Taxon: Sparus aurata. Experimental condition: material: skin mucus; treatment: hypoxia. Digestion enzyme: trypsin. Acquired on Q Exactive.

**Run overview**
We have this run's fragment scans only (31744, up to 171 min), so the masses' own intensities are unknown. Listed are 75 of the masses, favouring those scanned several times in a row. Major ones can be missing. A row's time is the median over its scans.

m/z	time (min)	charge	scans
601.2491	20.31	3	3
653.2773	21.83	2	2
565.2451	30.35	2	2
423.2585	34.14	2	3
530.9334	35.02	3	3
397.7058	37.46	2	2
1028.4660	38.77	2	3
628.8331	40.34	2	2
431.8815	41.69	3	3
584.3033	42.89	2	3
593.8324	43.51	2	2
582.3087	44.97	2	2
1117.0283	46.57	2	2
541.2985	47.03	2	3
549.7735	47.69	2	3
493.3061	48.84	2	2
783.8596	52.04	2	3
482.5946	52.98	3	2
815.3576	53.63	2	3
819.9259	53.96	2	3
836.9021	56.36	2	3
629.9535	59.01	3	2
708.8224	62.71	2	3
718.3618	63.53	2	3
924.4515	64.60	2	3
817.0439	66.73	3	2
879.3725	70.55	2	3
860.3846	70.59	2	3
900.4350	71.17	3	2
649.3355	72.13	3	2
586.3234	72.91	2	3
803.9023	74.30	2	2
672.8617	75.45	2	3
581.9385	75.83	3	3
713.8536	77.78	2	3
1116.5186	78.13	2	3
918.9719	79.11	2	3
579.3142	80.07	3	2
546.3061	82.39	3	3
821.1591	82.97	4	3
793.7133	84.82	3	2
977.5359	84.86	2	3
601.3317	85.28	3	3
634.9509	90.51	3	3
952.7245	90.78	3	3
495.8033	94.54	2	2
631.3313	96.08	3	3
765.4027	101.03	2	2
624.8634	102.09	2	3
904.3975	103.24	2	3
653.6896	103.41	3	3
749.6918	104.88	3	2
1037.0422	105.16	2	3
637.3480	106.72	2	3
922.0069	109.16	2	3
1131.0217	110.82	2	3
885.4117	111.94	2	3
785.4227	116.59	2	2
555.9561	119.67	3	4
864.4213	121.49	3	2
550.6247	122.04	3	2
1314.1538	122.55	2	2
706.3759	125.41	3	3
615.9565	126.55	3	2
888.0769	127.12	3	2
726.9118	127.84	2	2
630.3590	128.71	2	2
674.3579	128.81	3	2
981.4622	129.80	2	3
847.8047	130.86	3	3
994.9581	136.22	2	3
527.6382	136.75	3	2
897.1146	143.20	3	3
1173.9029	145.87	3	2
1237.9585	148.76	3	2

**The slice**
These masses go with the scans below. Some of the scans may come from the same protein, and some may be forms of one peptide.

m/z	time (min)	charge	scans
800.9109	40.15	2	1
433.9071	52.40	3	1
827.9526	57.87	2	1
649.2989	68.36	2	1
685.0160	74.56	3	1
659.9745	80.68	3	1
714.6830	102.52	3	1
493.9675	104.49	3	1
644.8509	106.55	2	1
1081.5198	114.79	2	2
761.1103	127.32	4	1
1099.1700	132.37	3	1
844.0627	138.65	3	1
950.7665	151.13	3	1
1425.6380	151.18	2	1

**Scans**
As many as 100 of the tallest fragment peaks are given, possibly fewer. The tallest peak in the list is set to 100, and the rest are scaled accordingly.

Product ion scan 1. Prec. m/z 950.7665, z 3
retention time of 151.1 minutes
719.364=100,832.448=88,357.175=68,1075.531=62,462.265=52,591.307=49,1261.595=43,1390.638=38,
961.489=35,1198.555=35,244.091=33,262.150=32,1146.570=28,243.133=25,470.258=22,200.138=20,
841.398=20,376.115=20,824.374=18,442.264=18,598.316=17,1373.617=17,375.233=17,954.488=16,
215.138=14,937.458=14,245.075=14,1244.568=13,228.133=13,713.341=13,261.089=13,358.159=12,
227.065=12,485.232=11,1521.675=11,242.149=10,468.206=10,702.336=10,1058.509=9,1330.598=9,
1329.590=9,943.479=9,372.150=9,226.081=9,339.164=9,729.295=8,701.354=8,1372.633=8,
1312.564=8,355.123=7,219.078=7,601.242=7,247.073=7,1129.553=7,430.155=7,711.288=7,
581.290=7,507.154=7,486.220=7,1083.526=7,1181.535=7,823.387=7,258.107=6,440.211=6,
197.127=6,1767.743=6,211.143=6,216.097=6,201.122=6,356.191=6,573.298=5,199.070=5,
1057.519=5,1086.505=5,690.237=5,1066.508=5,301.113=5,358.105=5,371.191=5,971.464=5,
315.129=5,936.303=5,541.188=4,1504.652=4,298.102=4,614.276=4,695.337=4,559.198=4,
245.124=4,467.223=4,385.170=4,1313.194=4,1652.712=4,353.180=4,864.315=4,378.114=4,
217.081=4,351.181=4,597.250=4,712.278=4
Fragment matches: 262.150 y2, 375.233 y3, 462.265 y4, 591.307 y5, 719.364 y6, 832.448 y7, 961.489 y8, 1075.531 y9, 1146.570 y10, 1261.595 y11, 1390.638 y12, 1521.675 y13, 1652.712 y14, 1767.743 y15, 243.133 b2, 357.175 b3, 470.258 b4, 598.316 b5, 713.341 b6, 841.398 b7, 954.488 b8, 1083.526 b9, 1198.555 b10, 1329.590 b11, 245.124 y2-NH3, 573.298 y5-H2O, 701.354 y6-H2O, 702.336 y6-NH3, 351.181 y6-H2O 2+, 943.479 y8-H2O, 1057.519 y9-H2O, 1058.509 y9-NH3, 1244.568 y11-NH3, 1372.633 y12-H2O, 1373.617 y12-NH3, 1504.652 y13-NH3, 339.164 b3-H2O, 581.290 b5-NH3, 695.337 b6-H2O, 823.387 b7-H2O, 824.374 b7-NH3, 937.458 b8-NH3, 1066.508 b9-NH3, 1181.535 b10-NH3, 1312.564 b11-NH3, 215.138 a2, 442.264 a4, 199.070 int. ES-H2O, 200.138 int. NI-CO, 201.122 int. SL, 216.097 int. EN-CO, 217.081 int. ES, 219.078 int. DM-CO, 226.081 int. EN-H2O, 227.065 int. ED-H2O, 228.133 int. NI, 242.149 int. IQ, 244.091 int. EN, 245.075 int. ED, 247.073 int. DM, 258.107 int. QE, 261.089 int. ME, 301.113 int. DAN, 315.129 int. ANE, 353.180 int. QLE-H2O, 356.191 int. NIQ, 358.105 int. EDM-H2O, 358.159 int. LED, 371.191 int. QLE, 372.150 int. QDQ, 376.115 int. EDM, 378.114 int. DMM, 430.155 int. EDAN, 485.232 int. ENIQ, 486.220 int. DQLE, 507.154 int. EDMM, 1330.598 b11 isotope
Top hit: IENIQDQLEDMMEDANEIQESLSR [confident]

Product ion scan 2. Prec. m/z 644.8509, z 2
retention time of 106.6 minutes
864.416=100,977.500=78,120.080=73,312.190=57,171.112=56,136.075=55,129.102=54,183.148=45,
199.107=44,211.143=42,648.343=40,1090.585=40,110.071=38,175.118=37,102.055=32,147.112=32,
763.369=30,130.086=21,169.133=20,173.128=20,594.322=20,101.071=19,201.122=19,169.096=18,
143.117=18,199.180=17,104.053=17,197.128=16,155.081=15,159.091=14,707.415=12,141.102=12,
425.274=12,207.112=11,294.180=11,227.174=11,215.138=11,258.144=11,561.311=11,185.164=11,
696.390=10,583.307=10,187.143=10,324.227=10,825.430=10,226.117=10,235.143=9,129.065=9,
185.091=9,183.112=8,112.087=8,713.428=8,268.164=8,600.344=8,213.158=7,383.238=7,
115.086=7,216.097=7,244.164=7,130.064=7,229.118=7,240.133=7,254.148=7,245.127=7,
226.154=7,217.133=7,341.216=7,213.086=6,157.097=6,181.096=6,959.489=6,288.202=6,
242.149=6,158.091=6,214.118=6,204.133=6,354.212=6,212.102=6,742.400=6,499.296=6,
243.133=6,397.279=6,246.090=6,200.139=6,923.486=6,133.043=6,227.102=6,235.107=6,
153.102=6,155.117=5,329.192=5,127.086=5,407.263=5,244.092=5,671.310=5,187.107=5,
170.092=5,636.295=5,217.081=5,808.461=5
Fragment matches: 175.118 y1, 288.202 y2, 561.311 y4, 648.343 y5, 763.369 y6, 864.416 y7, 977.500 y8, 1090.585 y9, 594.322 y10 2+, 199.107 b2, 312.190 b3, 425.274 b4, 158.091 y1-NH3, 959.489 y8-H2O, 181.096 b2-H2O, 294.180 b3-H2O, 407.263 b4-H2O, 171.112 a2, 397.279 a4, 324.227 int. PLL, 112.087 immonium R-NH3, 159.091 immonium W
Top hit: TPLLTDSSWIR [confident]

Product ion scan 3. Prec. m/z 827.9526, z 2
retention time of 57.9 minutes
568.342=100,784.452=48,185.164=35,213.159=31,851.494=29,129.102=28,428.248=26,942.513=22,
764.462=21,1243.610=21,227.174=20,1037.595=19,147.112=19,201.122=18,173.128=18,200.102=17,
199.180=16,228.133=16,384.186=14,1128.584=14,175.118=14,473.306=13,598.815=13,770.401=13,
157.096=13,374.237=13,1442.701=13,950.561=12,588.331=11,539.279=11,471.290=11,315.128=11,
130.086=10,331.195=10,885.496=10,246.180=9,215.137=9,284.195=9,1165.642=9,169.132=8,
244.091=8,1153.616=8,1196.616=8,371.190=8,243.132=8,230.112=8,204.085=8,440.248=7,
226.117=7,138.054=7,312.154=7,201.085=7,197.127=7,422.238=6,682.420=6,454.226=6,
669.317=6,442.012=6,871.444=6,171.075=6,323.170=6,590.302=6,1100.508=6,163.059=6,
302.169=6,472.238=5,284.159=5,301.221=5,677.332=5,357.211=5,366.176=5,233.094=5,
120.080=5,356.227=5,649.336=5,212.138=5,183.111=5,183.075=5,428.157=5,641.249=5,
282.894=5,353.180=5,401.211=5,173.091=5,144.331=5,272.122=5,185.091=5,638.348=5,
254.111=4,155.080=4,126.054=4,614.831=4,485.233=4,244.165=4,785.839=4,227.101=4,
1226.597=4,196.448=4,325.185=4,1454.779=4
Fragment matches: 147.112 y1, 246.180 y2, 374.237 y3, 471.290 y4, 568.342 y5, 764.462 y7, 851.494 y8, 950.561 y9, 1037.595 y10, 1165.642 y11, 1454.779 y14, 201.122 b2, 302.169 b3, 129.102 y1-H2O, 130.086 y1-NH3, 356.227 y3-H2O, 357.211 y3-NH3, 183.111 b2-H2O, 284.159 b3-H2O, 371.190 b4-H2O, 472.238 b5-H2O, 173.128 a2, 323.170 int. PPQ, 325.185 int. PQV, 422.238 int. VPPQ
Top hit: SITSTQSVSPVPPQVK [confident]
Probably mixed in: IVAQDGEGTPVDVQVK, charge 2, m/z 827.93; its peaks: 213.159 b2, 284.195 b3, 473.306 y4, 588.331 y5, 784.452 y7, 885.496 y8, 1128.584 y11, 1243.610 y12, 1442.701 y14

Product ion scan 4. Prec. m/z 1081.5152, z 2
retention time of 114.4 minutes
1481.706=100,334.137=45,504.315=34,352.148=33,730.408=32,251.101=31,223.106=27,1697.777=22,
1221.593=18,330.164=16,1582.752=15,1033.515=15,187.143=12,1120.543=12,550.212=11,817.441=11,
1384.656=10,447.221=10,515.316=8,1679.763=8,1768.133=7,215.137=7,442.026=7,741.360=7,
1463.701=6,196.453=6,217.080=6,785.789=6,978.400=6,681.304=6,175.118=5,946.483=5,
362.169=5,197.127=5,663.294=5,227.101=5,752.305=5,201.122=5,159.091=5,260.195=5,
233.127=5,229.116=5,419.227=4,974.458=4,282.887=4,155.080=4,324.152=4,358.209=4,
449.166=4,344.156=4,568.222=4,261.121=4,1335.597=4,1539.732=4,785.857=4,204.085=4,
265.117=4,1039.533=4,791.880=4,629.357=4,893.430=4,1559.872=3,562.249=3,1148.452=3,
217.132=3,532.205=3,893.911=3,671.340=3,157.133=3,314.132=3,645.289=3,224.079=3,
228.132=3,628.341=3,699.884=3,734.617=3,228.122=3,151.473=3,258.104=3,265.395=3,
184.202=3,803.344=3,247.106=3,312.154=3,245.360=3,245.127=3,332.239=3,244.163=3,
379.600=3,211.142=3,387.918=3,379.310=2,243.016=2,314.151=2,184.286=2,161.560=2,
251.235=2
Fragment matches: 260.195 y2, 504.315 y4, 730.408 y6, 817.441 y7, 946.483 y8, 1033.515 y9, 1120.543 y10, 1221.593 y11, 1384.656 y12, 1481.706 y13, 741.360 y13 2+, 1582.752 y14, 791.880 y14 2+, 1697.777 y15, 251.101 b2, 352.148 b3, 681.304 b6, 1463.701 y13-H2O, 1679.763 y15-H2O, 334.137 b3-H2O, 447.221 b4-H2O, 562.249 b5-H2O, 663.294 b6-H2O, 223.106 a2, 324.152 a3, 187.143 int. TI-CO, 197.127 int. TI-H2O, 201.122 int. ID-CO, 215.137 int. TI, 217.080 int. DT, 217.132 int. PF-CO, 227.101 int. PE, 229.116 int. ID, 233.127 int. PY-CO, 245.127 int. PF, 247.106 int. YT-H2O, 261.121 int. PY, 265.117 int. YT, 312.154 int. TID-H2O, 314.132 int. DTP, 330.164 int. TID, 344.156 int. TPY-H2O, 358.209 int. PFL, 362.169 int. TPY
Top hit: SYTIDTPYTSSESPEPFLK [confident]

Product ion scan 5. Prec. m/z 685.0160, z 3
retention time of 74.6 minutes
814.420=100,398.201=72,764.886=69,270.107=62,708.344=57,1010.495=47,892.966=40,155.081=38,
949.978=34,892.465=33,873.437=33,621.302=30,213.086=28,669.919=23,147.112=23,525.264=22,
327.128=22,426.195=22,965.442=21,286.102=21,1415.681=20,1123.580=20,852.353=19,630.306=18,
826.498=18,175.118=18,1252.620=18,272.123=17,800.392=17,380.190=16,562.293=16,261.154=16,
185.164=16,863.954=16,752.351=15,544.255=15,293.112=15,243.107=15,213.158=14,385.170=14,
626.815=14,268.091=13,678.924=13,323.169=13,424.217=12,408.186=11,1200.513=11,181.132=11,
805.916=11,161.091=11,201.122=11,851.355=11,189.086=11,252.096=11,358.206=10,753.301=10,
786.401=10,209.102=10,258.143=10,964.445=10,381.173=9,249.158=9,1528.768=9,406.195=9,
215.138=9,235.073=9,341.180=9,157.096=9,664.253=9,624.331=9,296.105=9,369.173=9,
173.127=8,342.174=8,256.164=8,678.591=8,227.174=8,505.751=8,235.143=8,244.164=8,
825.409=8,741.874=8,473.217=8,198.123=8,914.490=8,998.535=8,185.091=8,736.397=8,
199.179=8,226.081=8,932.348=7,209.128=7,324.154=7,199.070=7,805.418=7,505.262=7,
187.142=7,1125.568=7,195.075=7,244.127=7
Fragment matches: 147.112 y1, 630.306 y5, 786.401 y6, 873.437 y7, 1010.495 y8, 505.751 y8 2+, 1123.580 y9, 562.293 y9 2+, 1252.620 y10, 626.815 y10 2+, 1415.681 y11, 708.344 y11 2+, 1528.768 y12, 764.886 y12 2+, 814.420 y13 2+, 863.954 y14 2+, 892.465 y15 2+, 949.978 y16 2+, 155.081 b2, 270.107 b3, 327.128 b4, 426.195 b5, 525.264 b6, 825.409 b15 2+, 258.143 y2-H2O, 805.418 y13-H2O 2+, 252.096 b3-H2O, 408.186 b5-H2O, 398.201 a5, 157.096 int. GV, 185.091 int. PD-CO, 185.164 int. VL-CO, 213.086 int. PD, 213.158 int. VL, 256.164 int. GVV, 272.123 int. DGV, 293.112 int. YE, 369.173 int. PDGV, 380.190 int. ELH, 406.195 int. LYE, 505.262 int. VLYE, 805.916 y13-H2O 2+ isotope, 892.966 y15 2+ isotope
Top hit: GPDGVVLYELHSRPEQEK [confident]
Probably mixed in: AHPPMFAVGSDDSNVTYGGK, charge 3, m/z 683.98; its peaks: 209.102 b2, 261.154 y3, 424.217 y4, 624.331 y6, 752.351 b7

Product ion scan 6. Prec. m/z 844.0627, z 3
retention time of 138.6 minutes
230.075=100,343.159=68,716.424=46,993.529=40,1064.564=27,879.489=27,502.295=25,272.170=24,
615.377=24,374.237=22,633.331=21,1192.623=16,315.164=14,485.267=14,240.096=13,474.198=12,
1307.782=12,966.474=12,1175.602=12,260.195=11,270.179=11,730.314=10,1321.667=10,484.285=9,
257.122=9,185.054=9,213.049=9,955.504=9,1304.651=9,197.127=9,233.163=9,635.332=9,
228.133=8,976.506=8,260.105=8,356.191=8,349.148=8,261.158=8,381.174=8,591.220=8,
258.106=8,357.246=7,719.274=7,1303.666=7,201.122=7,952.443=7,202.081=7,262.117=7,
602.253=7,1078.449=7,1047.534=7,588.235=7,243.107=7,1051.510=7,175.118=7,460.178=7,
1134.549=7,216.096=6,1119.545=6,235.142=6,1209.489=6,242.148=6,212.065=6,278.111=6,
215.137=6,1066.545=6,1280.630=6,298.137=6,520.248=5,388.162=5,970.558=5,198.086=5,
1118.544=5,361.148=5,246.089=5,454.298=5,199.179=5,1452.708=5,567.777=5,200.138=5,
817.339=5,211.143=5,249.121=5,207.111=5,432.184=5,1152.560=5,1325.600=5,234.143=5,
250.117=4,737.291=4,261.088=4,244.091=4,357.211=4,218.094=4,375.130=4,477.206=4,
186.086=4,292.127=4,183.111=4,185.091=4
Fragment matches: 260.195 y2, 374.237 y3, 502.295 y4, 615.377 y5, 716.424 y6, 879.489 y7, 993.529 y8, 1064.564 y9, 1192.623 y10, 1321.667 y11, 1452.708 y12, 230.075 b2, 343.159 b3, 474.198 b4, 602.253 b5, 730.314 b6, 817.339 b7, 1078.449 b9, 1209.489 b10, 357.211 y3-NH3, 484.285 y4-H2O, 485.267 y4-NH3, 976.506 y8-NH3, 1047.534 y9-NH3, 1175.602 y10-NH3, 1303.666 y11-H2O, 212.065 b2-H2O, 213.049 b2-NH3, 202.081 a2, 315.164 a3, 186.086 int. AN, 197.127 int. TI-H2O, 198.086 int. QS-H2O, 200.138 int. NL-CO, 215.137 int. TI, 216.096 int. QS, 218.094 int. NM-CO, 228.133 int. NL, 240.096 int. EQ-H2O, 242.148 int. IQ, 243.107 int. QN, 246.089 int. NM, 250.117 int. NY-CO, 257.122 int. QQ, 258.106 int. EQ, 260.105 int. MQ, 261.088 int. ME, 262.117 int. FN, 278.111 int. NY, 349.148 int. SFN, 356.191 int. IQN, 375.130 int. NME, 388.162 int. MQQ, 477.206 int. QSFN
Top hit: DNLMQQSFNMEQANYTIQNLK [confident]

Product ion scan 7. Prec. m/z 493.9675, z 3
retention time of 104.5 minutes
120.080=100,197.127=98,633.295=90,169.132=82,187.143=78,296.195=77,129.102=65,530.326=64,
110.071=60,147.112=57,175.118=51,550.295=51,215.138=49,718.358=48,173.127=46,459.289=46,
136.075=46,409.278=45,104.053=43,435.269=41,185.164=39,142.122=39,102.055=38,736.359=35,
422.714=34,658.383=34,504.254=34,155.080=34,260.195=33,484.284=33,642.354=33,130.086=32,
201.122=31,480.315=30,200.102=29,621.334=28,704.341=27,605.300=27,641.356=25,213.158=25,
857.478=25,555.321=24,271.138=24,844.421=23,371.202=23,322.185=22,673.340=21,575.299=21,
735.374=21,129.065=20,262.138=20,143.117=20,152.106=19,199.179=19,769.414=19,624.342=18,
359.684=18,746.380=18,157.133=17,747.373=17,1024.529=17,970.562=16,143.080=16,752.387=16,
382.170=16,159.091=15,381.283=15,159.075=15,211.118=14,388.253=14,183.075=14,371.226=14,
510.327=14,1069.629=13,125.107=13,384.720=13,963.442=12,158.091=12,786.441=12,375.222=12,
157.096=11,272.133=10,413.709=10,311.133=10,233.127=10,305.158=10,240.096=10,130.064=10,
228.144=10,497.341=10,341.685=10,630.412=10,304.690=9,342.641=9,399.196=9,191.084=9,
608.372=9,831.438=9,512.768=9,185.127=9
Fragment matches: 147.112 y1, 260.195 y2, 388.253 y3, 459.289 y4, 530.326 y5, 658.383 y6, 786.441 y7, 857.478 y8, 970.562 y9, 1069.629 y10, 215.138 b2, 510.327 b5, 129.102 y1-H2O, 130.086 y1-NH3, 371.226 y3-NH3, 641.356 y6-NH3, 769.414 y7-NH3, 197.127 b2-H2O, 187.143 a2, 271.138 int. QAA, 296.195 int. PVV, 399.196 int. AQQA, 409.278 int. PVVL, 480.315 int. PVVLA, 608.372 int. PVVLAQ
Top hit: LTPVVLAQQAAQLK [confident]
Probably mixed in: ARFEELNADLFR, charge 3, m/z 494.26; its peaks: 175.118 y1, 228.144 b2, 322.185 y2, 435.269 y3, 504.254 b4, 550.295 y4, 621.334 y5, 633.295 b5, 735.374 y6, 746.380 b6

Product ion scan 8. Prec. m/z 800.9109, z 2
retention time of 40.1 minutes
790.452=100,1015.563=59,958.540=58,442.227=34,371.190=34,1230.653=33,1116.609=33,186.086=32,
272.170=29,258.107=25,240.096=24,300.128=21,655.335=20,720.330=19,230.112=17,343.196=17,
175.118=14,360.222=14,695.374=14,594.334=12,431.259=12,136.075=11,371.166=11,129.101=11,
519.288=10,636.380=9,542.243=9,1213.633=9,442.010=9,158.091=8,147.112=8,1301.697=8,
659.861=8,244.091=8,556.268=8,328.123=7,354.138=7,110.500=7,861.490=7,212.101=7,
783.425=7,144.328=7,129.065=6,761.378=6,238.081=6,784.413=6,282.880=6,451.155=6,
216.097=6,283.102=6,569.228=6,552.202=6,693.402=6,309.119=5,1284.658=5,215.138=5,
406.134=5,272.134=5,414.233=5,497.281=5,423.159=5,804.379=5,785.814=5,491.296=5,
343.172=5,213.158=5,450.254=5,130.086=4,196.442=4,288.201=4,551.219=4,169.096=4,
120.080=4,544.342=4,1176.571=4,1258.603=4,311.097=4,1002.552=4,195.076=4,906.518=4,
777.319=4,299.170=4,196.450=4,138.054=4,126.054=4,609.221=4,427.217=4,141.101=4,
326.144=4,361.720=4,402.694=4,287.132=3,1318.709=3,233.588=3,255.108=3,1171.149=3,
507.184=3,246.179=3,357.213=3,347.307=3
Fragment matches: 175.118 y1, 272.170 y2, 636.380 y6, 693.402 y7, 790.452 y8, 861.490 y9, 958.540 y10, 1015.563 y11, 1116.609 y12, 1230.653 y13, 1301.697 y14, 186.086 b2, 300.128 b3, 371.166 b4, 1213.633 y13-NH3, 1284.658 y14-NH3, 283.102 b3-NH3, 354.138 b4-NH3, 569.228 b6-NH3, 158.091 a2, 272.134 a3, 343.172 a4, 141.101 int. PA-CO, 169.096 int. PA, 212.101 int. GPG, 216.097 int. NT, 287.132 int. ANT, 519.288 int. PGPGPI
Top hit: ANNANTGPAPGPGPIPR [confident]

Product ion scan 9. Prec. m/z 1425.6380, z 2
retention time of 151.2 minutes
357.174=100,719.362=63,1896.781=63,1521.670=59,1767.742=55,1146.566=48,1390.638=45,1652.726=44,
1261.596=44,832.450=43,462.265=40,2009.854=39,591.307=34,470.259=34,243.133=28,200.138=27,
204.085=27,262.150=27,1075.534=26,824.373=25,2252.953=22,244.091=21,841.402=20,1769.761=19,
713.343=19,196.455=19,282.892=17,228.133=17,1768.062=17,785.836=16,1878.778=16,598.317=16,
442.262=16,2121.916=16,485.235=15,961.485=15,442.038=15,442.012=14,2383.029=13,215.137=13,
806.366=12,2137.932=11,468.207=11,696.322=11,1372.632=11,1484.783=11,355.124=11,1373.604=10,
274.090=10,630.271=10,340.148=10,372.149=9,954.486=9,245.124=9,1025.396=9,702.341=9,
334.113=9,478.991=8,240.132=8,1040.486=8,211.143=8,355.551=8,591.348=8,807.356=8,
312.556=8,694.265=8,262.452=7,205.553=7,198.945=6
The same neutral mass as scan 1, in a different charge state and at about the same time. The peaks in common include that scan's y8, y9, y10, y11, y12, y13, y14 and y15.
Fragment matches: 262.150 y2, 462.265 y4, 591.307 y5, 719.362 y6, 832.450 y7, 961.485 y8, 1075.534 y9, 1146.566 y10, 1261.596 y11, 1390.638 y12, 1521.670 y13, 1652.726 y14, 1767.742 y15, 1896.781 y16, 2009.854 y17, 2137.932 y18, 2252.953 y19, 243.133 b2, 357.174 b3, 470.259 b4, 598.317 b5, 713.343 b6, 841.402 b7, 954.486 b8, 245.124 y2-NH3, 702.341 y6-NH3, 1372.632 y12-H2O, 1373.604 y12-NH3, 1878.778 y16-H2O, 340.148 b3-NH3, 696.322 b6-NH3, 824.373 b7-NH3, 215.137 a2, 442.262 a4, 200.138 int. NI-CO, 228.133 int. NI, 244.091 int. EN, 372.149 int. QDQ, 485.235 int. ENIQ
Top hit: IENIQDQLEDMMEDANEIQESLSR [confident]

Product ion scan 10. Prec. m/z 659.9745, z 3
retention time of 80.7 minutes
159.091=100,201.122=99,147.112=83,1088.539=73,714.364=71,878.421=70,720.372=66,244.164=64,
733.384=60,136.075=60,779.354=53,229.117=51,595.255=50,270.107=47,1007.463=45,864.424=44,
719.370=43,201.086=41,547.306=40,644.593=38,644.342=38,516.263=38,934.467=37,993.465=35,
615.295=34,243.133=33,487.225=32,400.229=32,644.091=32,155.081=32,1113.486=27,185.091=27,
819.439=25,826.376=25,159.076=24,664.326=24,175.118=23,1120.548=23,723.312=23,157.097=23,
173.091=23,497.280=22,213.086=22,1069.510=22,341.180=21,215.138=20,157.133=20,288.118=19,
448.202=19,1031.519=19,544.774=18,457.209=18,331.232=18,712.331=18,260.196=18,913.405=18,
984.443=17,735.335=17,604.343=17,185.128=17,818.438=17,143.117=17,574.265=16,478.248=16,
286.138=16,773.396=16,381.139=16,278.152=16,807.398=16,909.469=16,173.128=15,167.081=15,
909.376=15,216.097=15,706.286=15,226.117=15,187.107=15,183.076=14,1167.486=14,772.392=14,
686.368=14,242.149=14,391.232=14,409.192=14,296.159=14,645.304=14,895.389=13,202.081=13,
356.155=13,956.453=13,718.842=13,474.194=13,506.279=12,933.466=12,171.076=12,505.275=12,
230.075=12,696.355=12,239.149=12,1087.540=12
Fragment matches: 147.112 y1, 278.152 y2, 409.192 y3, 595.255 y5, 723.312 y6, 1167.486 y10, 615.295 b5, 714.364 b6, 1069.510 b10, 706.286 y6-NH3, 696.355 b6-H2O, 712.331 b13-NH3 2+, 686.368 a6, 159.091 immonium W
Top hit: KLEEDVPSGNWQGEMMK [confident]
Probably mixed in: DNTRPGANSAEMWSEAIK, charge 3, m/z 659.64; its peaks: 230.075 b2, 260.196 y2, 331.232 y3, 487.225 b4, 547.306 y5, 733.384 y6, 826.376 b8, 864.424 y7, 913.405 b9, 984.443 b10, 993.465 y8, 1113.486 b11

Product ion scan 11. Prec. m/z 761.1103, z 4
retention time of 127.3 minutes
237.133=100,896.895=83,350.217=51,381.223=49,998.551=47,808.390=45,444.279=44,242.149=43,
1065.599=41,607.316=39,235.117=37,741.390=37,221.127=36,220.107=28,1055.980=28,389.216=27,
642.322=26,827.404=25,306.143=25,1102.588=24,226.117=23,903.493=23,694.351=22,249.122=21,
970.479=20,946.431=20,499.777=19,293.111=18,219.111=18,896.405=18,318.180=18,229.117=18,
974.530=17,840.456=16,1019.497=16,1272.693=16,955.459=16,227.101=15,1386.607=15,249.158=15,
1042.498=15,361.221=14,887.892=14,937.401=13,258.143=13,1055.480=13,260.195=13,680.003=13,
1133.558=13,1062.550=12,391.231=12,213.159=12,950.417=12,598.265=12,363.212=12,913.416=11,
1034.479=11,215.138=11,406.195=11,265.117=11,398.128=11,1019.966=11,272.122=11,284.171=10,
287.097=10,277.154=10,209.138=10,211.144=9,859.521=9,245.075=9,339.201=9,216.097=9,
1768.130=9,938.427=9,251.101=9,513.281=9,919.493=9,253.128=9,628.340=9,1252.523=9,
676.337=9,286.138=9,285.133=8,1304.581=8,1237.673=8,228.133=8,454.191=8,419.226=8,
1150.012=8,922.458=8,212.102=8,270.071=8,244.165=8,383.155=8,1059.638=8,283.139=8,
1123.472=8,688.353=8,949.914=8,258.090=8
Fragment matches: no assignments
Top hit: none found

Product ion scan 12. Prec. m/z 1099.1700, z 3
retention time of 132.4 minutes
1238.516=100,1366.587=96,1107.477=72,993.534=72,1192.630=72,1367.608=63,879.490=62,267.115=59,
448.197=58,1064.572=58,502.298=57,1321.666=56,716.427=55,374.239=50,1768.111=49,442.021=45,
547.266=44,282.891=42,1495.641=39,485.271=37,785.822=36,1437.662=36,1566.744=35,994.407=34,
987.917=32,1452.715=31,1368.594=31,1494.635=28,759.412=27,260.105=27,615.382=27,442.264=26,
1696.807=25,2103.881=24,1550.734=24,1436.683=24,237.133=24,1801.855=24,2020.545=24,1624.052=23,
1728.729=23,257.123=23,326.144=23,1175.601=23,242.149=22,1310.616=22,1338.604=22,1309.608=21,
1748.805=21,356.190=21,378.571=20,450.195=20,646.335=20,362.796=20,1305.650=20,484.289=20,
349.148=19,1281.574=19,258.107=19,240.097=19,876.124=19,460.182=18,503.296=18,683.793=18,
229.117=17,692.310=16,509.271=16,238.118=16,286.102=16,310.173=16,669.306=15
Fragment matches: 374.239 y3, 502.298 y4, 615.382 y5, 716.427 y6, 879.490 y7, 993.534 y8, 1064.572 y9, 1192.630 y10, 1321.666 y11, 1452.715 y12, 1566.744 y13, 994.407 b8, 1107.477 b9, 1238.516 b10, 1366.587 b11, 683.793 b11 2+, 1494.635 b12, 1728.729 b14, 484.289 y4-H2O, 485.271 y4-NH3, 1175.601 y10-NH3, 1696.807 y14-NH3, 267.115 a2, 240.097 int. EQ-H2O, 242.149 int. IQ, 257.123 int. QQ, 258.107 int. EQ, 260.105 int. MQ, 349.148 int. SFN, 356.190 int. IQN, 450.195 int. ANYT, 460.182 int. MEQA, 1495.641 b12 isotope
Top hit: MYEGQRDNLMQQSFNMEQANYTIQNLK as its M+1 isotope [possible] / MYEGQRDNLMQQSFN(deam)MEQANYTIQNLK [unlikely] / MYEGQRDNLMQQ(deam)SFNMEQANYTIQNLK [unlikely]

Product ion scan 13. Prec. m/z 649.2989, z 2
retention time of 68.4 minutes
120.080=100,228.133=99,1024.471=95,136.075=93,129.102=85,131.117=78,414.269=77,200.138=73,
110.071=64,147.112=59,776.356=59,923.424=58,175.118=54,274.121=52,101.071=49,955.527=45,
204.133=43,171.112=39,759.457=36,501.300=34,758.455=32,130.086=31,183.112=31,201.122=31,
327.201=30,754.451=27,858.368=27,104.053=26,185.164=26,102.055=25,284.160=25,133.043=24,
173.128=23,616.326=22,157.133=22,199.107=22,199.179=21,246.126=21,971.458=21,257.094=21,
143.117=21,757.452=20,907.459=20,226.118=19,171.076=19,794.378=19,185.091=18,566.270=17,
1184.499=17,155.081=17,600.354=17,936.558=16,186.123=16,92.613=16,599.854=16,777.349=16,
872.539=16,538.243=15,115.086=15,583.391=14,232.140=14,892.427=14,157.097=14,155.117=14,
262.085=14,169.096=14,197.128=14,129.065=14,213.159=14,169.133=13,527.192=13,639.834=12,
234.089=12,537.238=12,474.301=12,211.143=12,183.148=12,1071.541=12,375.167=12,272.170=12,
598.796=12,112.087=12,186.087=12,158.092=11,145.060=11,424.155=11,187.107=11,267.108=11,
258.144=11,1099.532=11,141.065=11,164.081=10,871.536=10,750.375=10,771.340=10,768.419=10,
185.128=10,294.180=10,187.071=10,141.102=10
Fragment matches: 147.112 y1, 204.133 y2, 414.269 y4, 501.300 y5, 616.326 y6, 776.356 y7, 923.424 y8, 1024.471 y9, 1184.499 y10, 274.121 b2, 375.167 b3, 129.102 y1-H2O, 130.086 y1-NH3, 186.123 y2-H2O, 187.107 y2-NH3, 246.126 a2, 120.080 immonium F, 133.043 immonium C(cam)
Top hit: IC(cam)TFC(cam)DSPLGK [confident]

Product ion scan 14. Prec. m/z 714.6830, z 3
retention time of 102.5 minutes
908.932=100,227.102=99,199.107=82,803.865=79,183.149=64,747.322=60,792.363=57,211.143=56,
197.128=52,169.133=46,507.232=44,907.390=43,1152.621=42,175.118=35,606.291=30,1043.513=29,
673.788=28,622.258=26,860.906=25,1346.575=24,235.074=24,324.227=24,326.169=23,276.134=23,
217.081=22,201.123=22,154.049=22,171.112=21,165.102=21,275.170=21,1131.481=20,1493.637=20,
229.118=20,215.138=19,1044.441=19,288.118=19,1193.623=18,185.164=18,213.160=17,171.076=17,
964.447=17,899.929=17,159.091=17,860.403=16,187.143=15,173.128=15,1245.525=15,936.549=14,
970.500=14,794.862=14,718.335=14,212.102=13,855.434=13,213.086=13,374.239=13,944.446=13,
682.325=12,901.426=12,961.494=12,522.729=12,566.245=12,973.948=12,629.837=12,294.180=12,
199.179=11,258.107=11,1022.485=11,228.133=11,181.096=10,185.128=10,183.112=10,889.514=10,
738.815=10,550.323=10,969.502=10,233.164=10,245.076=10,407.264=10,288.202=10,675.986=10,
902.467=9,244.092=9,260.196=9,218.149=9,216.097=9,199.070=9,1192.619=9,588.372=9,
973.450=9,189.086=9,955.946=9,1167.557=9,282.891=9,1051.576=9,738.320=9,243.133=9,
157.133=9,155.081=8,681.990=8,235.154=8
Fragment matches: 175.118 y1, 507.232 y4, 622.258 y5, 792.363 y7, 907.390 y8, 1044.441 y9, 522.729 y9 2+, 1131.481 y10, 566.245 y10 2+, 1245.525 y11, 1346.575 y12, 673.788 y12 2+, 1493.637 y13, 747.322 y13 2+, 803.865 y14 2+, 860.403 y15 2+, 908.932 y16 2+, 606.291 y16 3+, 973.450 y17 2+, 197.128 b2, 326.169 b3, 738.320 y13-H2O 2+, 738.815 y13-NH3 2+, 794.862 y14-H2O 2+, 899.929 y16-H2O 2+, 964.447 y17-H2O 2+, 169.133 a2, 324.227 int. PIL, 374.239 int. ILF, 550.323 int. PEPIL, 860.906 y15 2+ isotope, 973.948 y17 2+ isotope
Top hit: VPEPILFTNSHDGIDMNSR [confident]

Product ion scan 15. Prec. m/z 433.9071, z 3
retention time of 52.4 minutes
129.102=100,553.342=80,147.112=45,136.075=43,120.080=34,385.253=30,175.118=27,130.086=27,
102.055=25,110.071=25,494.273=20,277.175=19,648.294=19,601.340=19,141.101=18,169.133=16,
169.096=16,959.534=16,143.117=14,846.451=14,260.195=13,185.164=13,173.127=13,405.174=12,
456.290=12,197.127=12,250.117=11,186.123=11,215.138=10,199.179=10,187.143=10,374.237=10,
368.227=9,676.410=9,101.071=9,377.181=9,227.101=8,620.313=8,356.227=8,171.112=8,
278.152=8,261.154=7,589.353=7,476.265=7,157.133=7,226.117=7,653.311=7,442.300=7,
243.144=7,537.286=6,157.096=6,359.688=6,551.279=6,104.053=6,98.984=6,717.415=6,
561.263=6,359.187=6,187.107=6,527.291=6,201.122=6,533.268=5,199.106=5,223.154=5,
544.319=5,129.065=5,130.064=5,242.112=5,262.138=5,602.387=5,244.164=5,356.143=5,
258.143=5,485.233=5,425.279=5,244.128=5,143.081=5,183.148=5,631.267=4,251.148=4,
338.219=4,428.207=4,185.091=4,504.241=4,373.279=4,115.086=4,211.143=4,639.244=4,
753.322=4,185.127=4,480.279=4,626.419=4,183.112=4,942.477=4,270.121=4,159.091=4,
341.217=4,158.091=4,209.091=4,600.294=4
Fragment matches: 175.118 y1, 385.253 y3, 456.290 y4, 553.342 y5, 277.175 y5 2+, 959.534 y9, 244.128 b2, 428.207 b4, 485.233 b5, 648.294 b6, 158.091 y1-NH3, 368.227 y3-NH3, 226.117 b2-H2O, 227.101 b2-NH3, 631.267 b6-NH3, 242.112 int. PSG, 405.174 int. PSGY, 504.241 int. PSGYV, 136.075 immonium Y
Top hit: DKPSGYVPAPLR [confident]

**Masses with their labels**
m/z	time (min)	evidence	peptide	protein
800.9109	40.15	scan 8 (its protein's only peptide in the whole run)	ANNANTGPAPGPGPIPR	Si:ch211-76l23.4 (A0A671X6P1) (rests on one peptide)
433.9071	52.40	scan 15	DKPSGYVPAPLR	LMO7
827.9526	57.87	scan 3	SITSTQSVSPVPPQVK	LMO7
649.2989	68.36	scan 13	IC(cam)TFC(cam)DSPLGK	LMO7
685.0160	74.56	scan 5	GPDGVVLYELHSRPEQEK	DCTN2
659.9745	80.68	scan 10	KLEEDVPSGNWQGEMMK	PSME3
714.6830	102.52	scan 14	VPEPILFTNSHDGIDMNSR	PSME3
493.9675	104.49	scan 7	LTPVVLAQQAAQLK	DCTN2
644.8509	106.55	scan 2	TPLLTDSSWIR	LMO7
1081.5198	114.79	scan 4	SYTIDTPYTSSESPEPFLK	LMO7
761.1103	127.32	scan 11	unassigned	-
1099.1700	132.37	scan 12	MYEGQRDNLMQQSFNMEQANYTIQNLK as its M+1 isotope (modification uncertain)	CHMP5
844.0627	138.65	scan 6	DNLMQQSFNMEQANYTIQNLK	CHMP5
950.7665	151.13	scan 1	IENIQDQLEDMMEDANEIQESLSR	CHMP5
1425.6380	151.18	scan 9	IENIQDQLEDMMEDANEIQESLSR	CHMP5

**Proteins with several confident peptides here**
- Scans 1, 6, 9 and 12: 3 peptides of Charged multivesicular body protein 5 (CHMP5, A0A671TTD7). These scans cover residues 74-100 and 128-151 of its 220 residues.
- Scans 2, 3, 4, 13 and 15: 5 peptides of Ubiquitin C-terminal hydrolase L3 (LMO7, A0A671UZP1). These scans cover residues 273-284, 438-456, 683-698, 1221-1231 and 1363-1373 of its 1433 residues.
- Scans 5 and 7: 2 peptides of Dynactin 2 (p50) (DCTN2, A0A671Y654). These scans cover residues 164-177 and 234-251 of its 435 residues.
- Scans 10 and 14: 2 peptides of Proteasome activator complex subunit 3 (PSME3, A0A671UN81). These scans cover residues 66-84 and 87-103 of its 188 residues.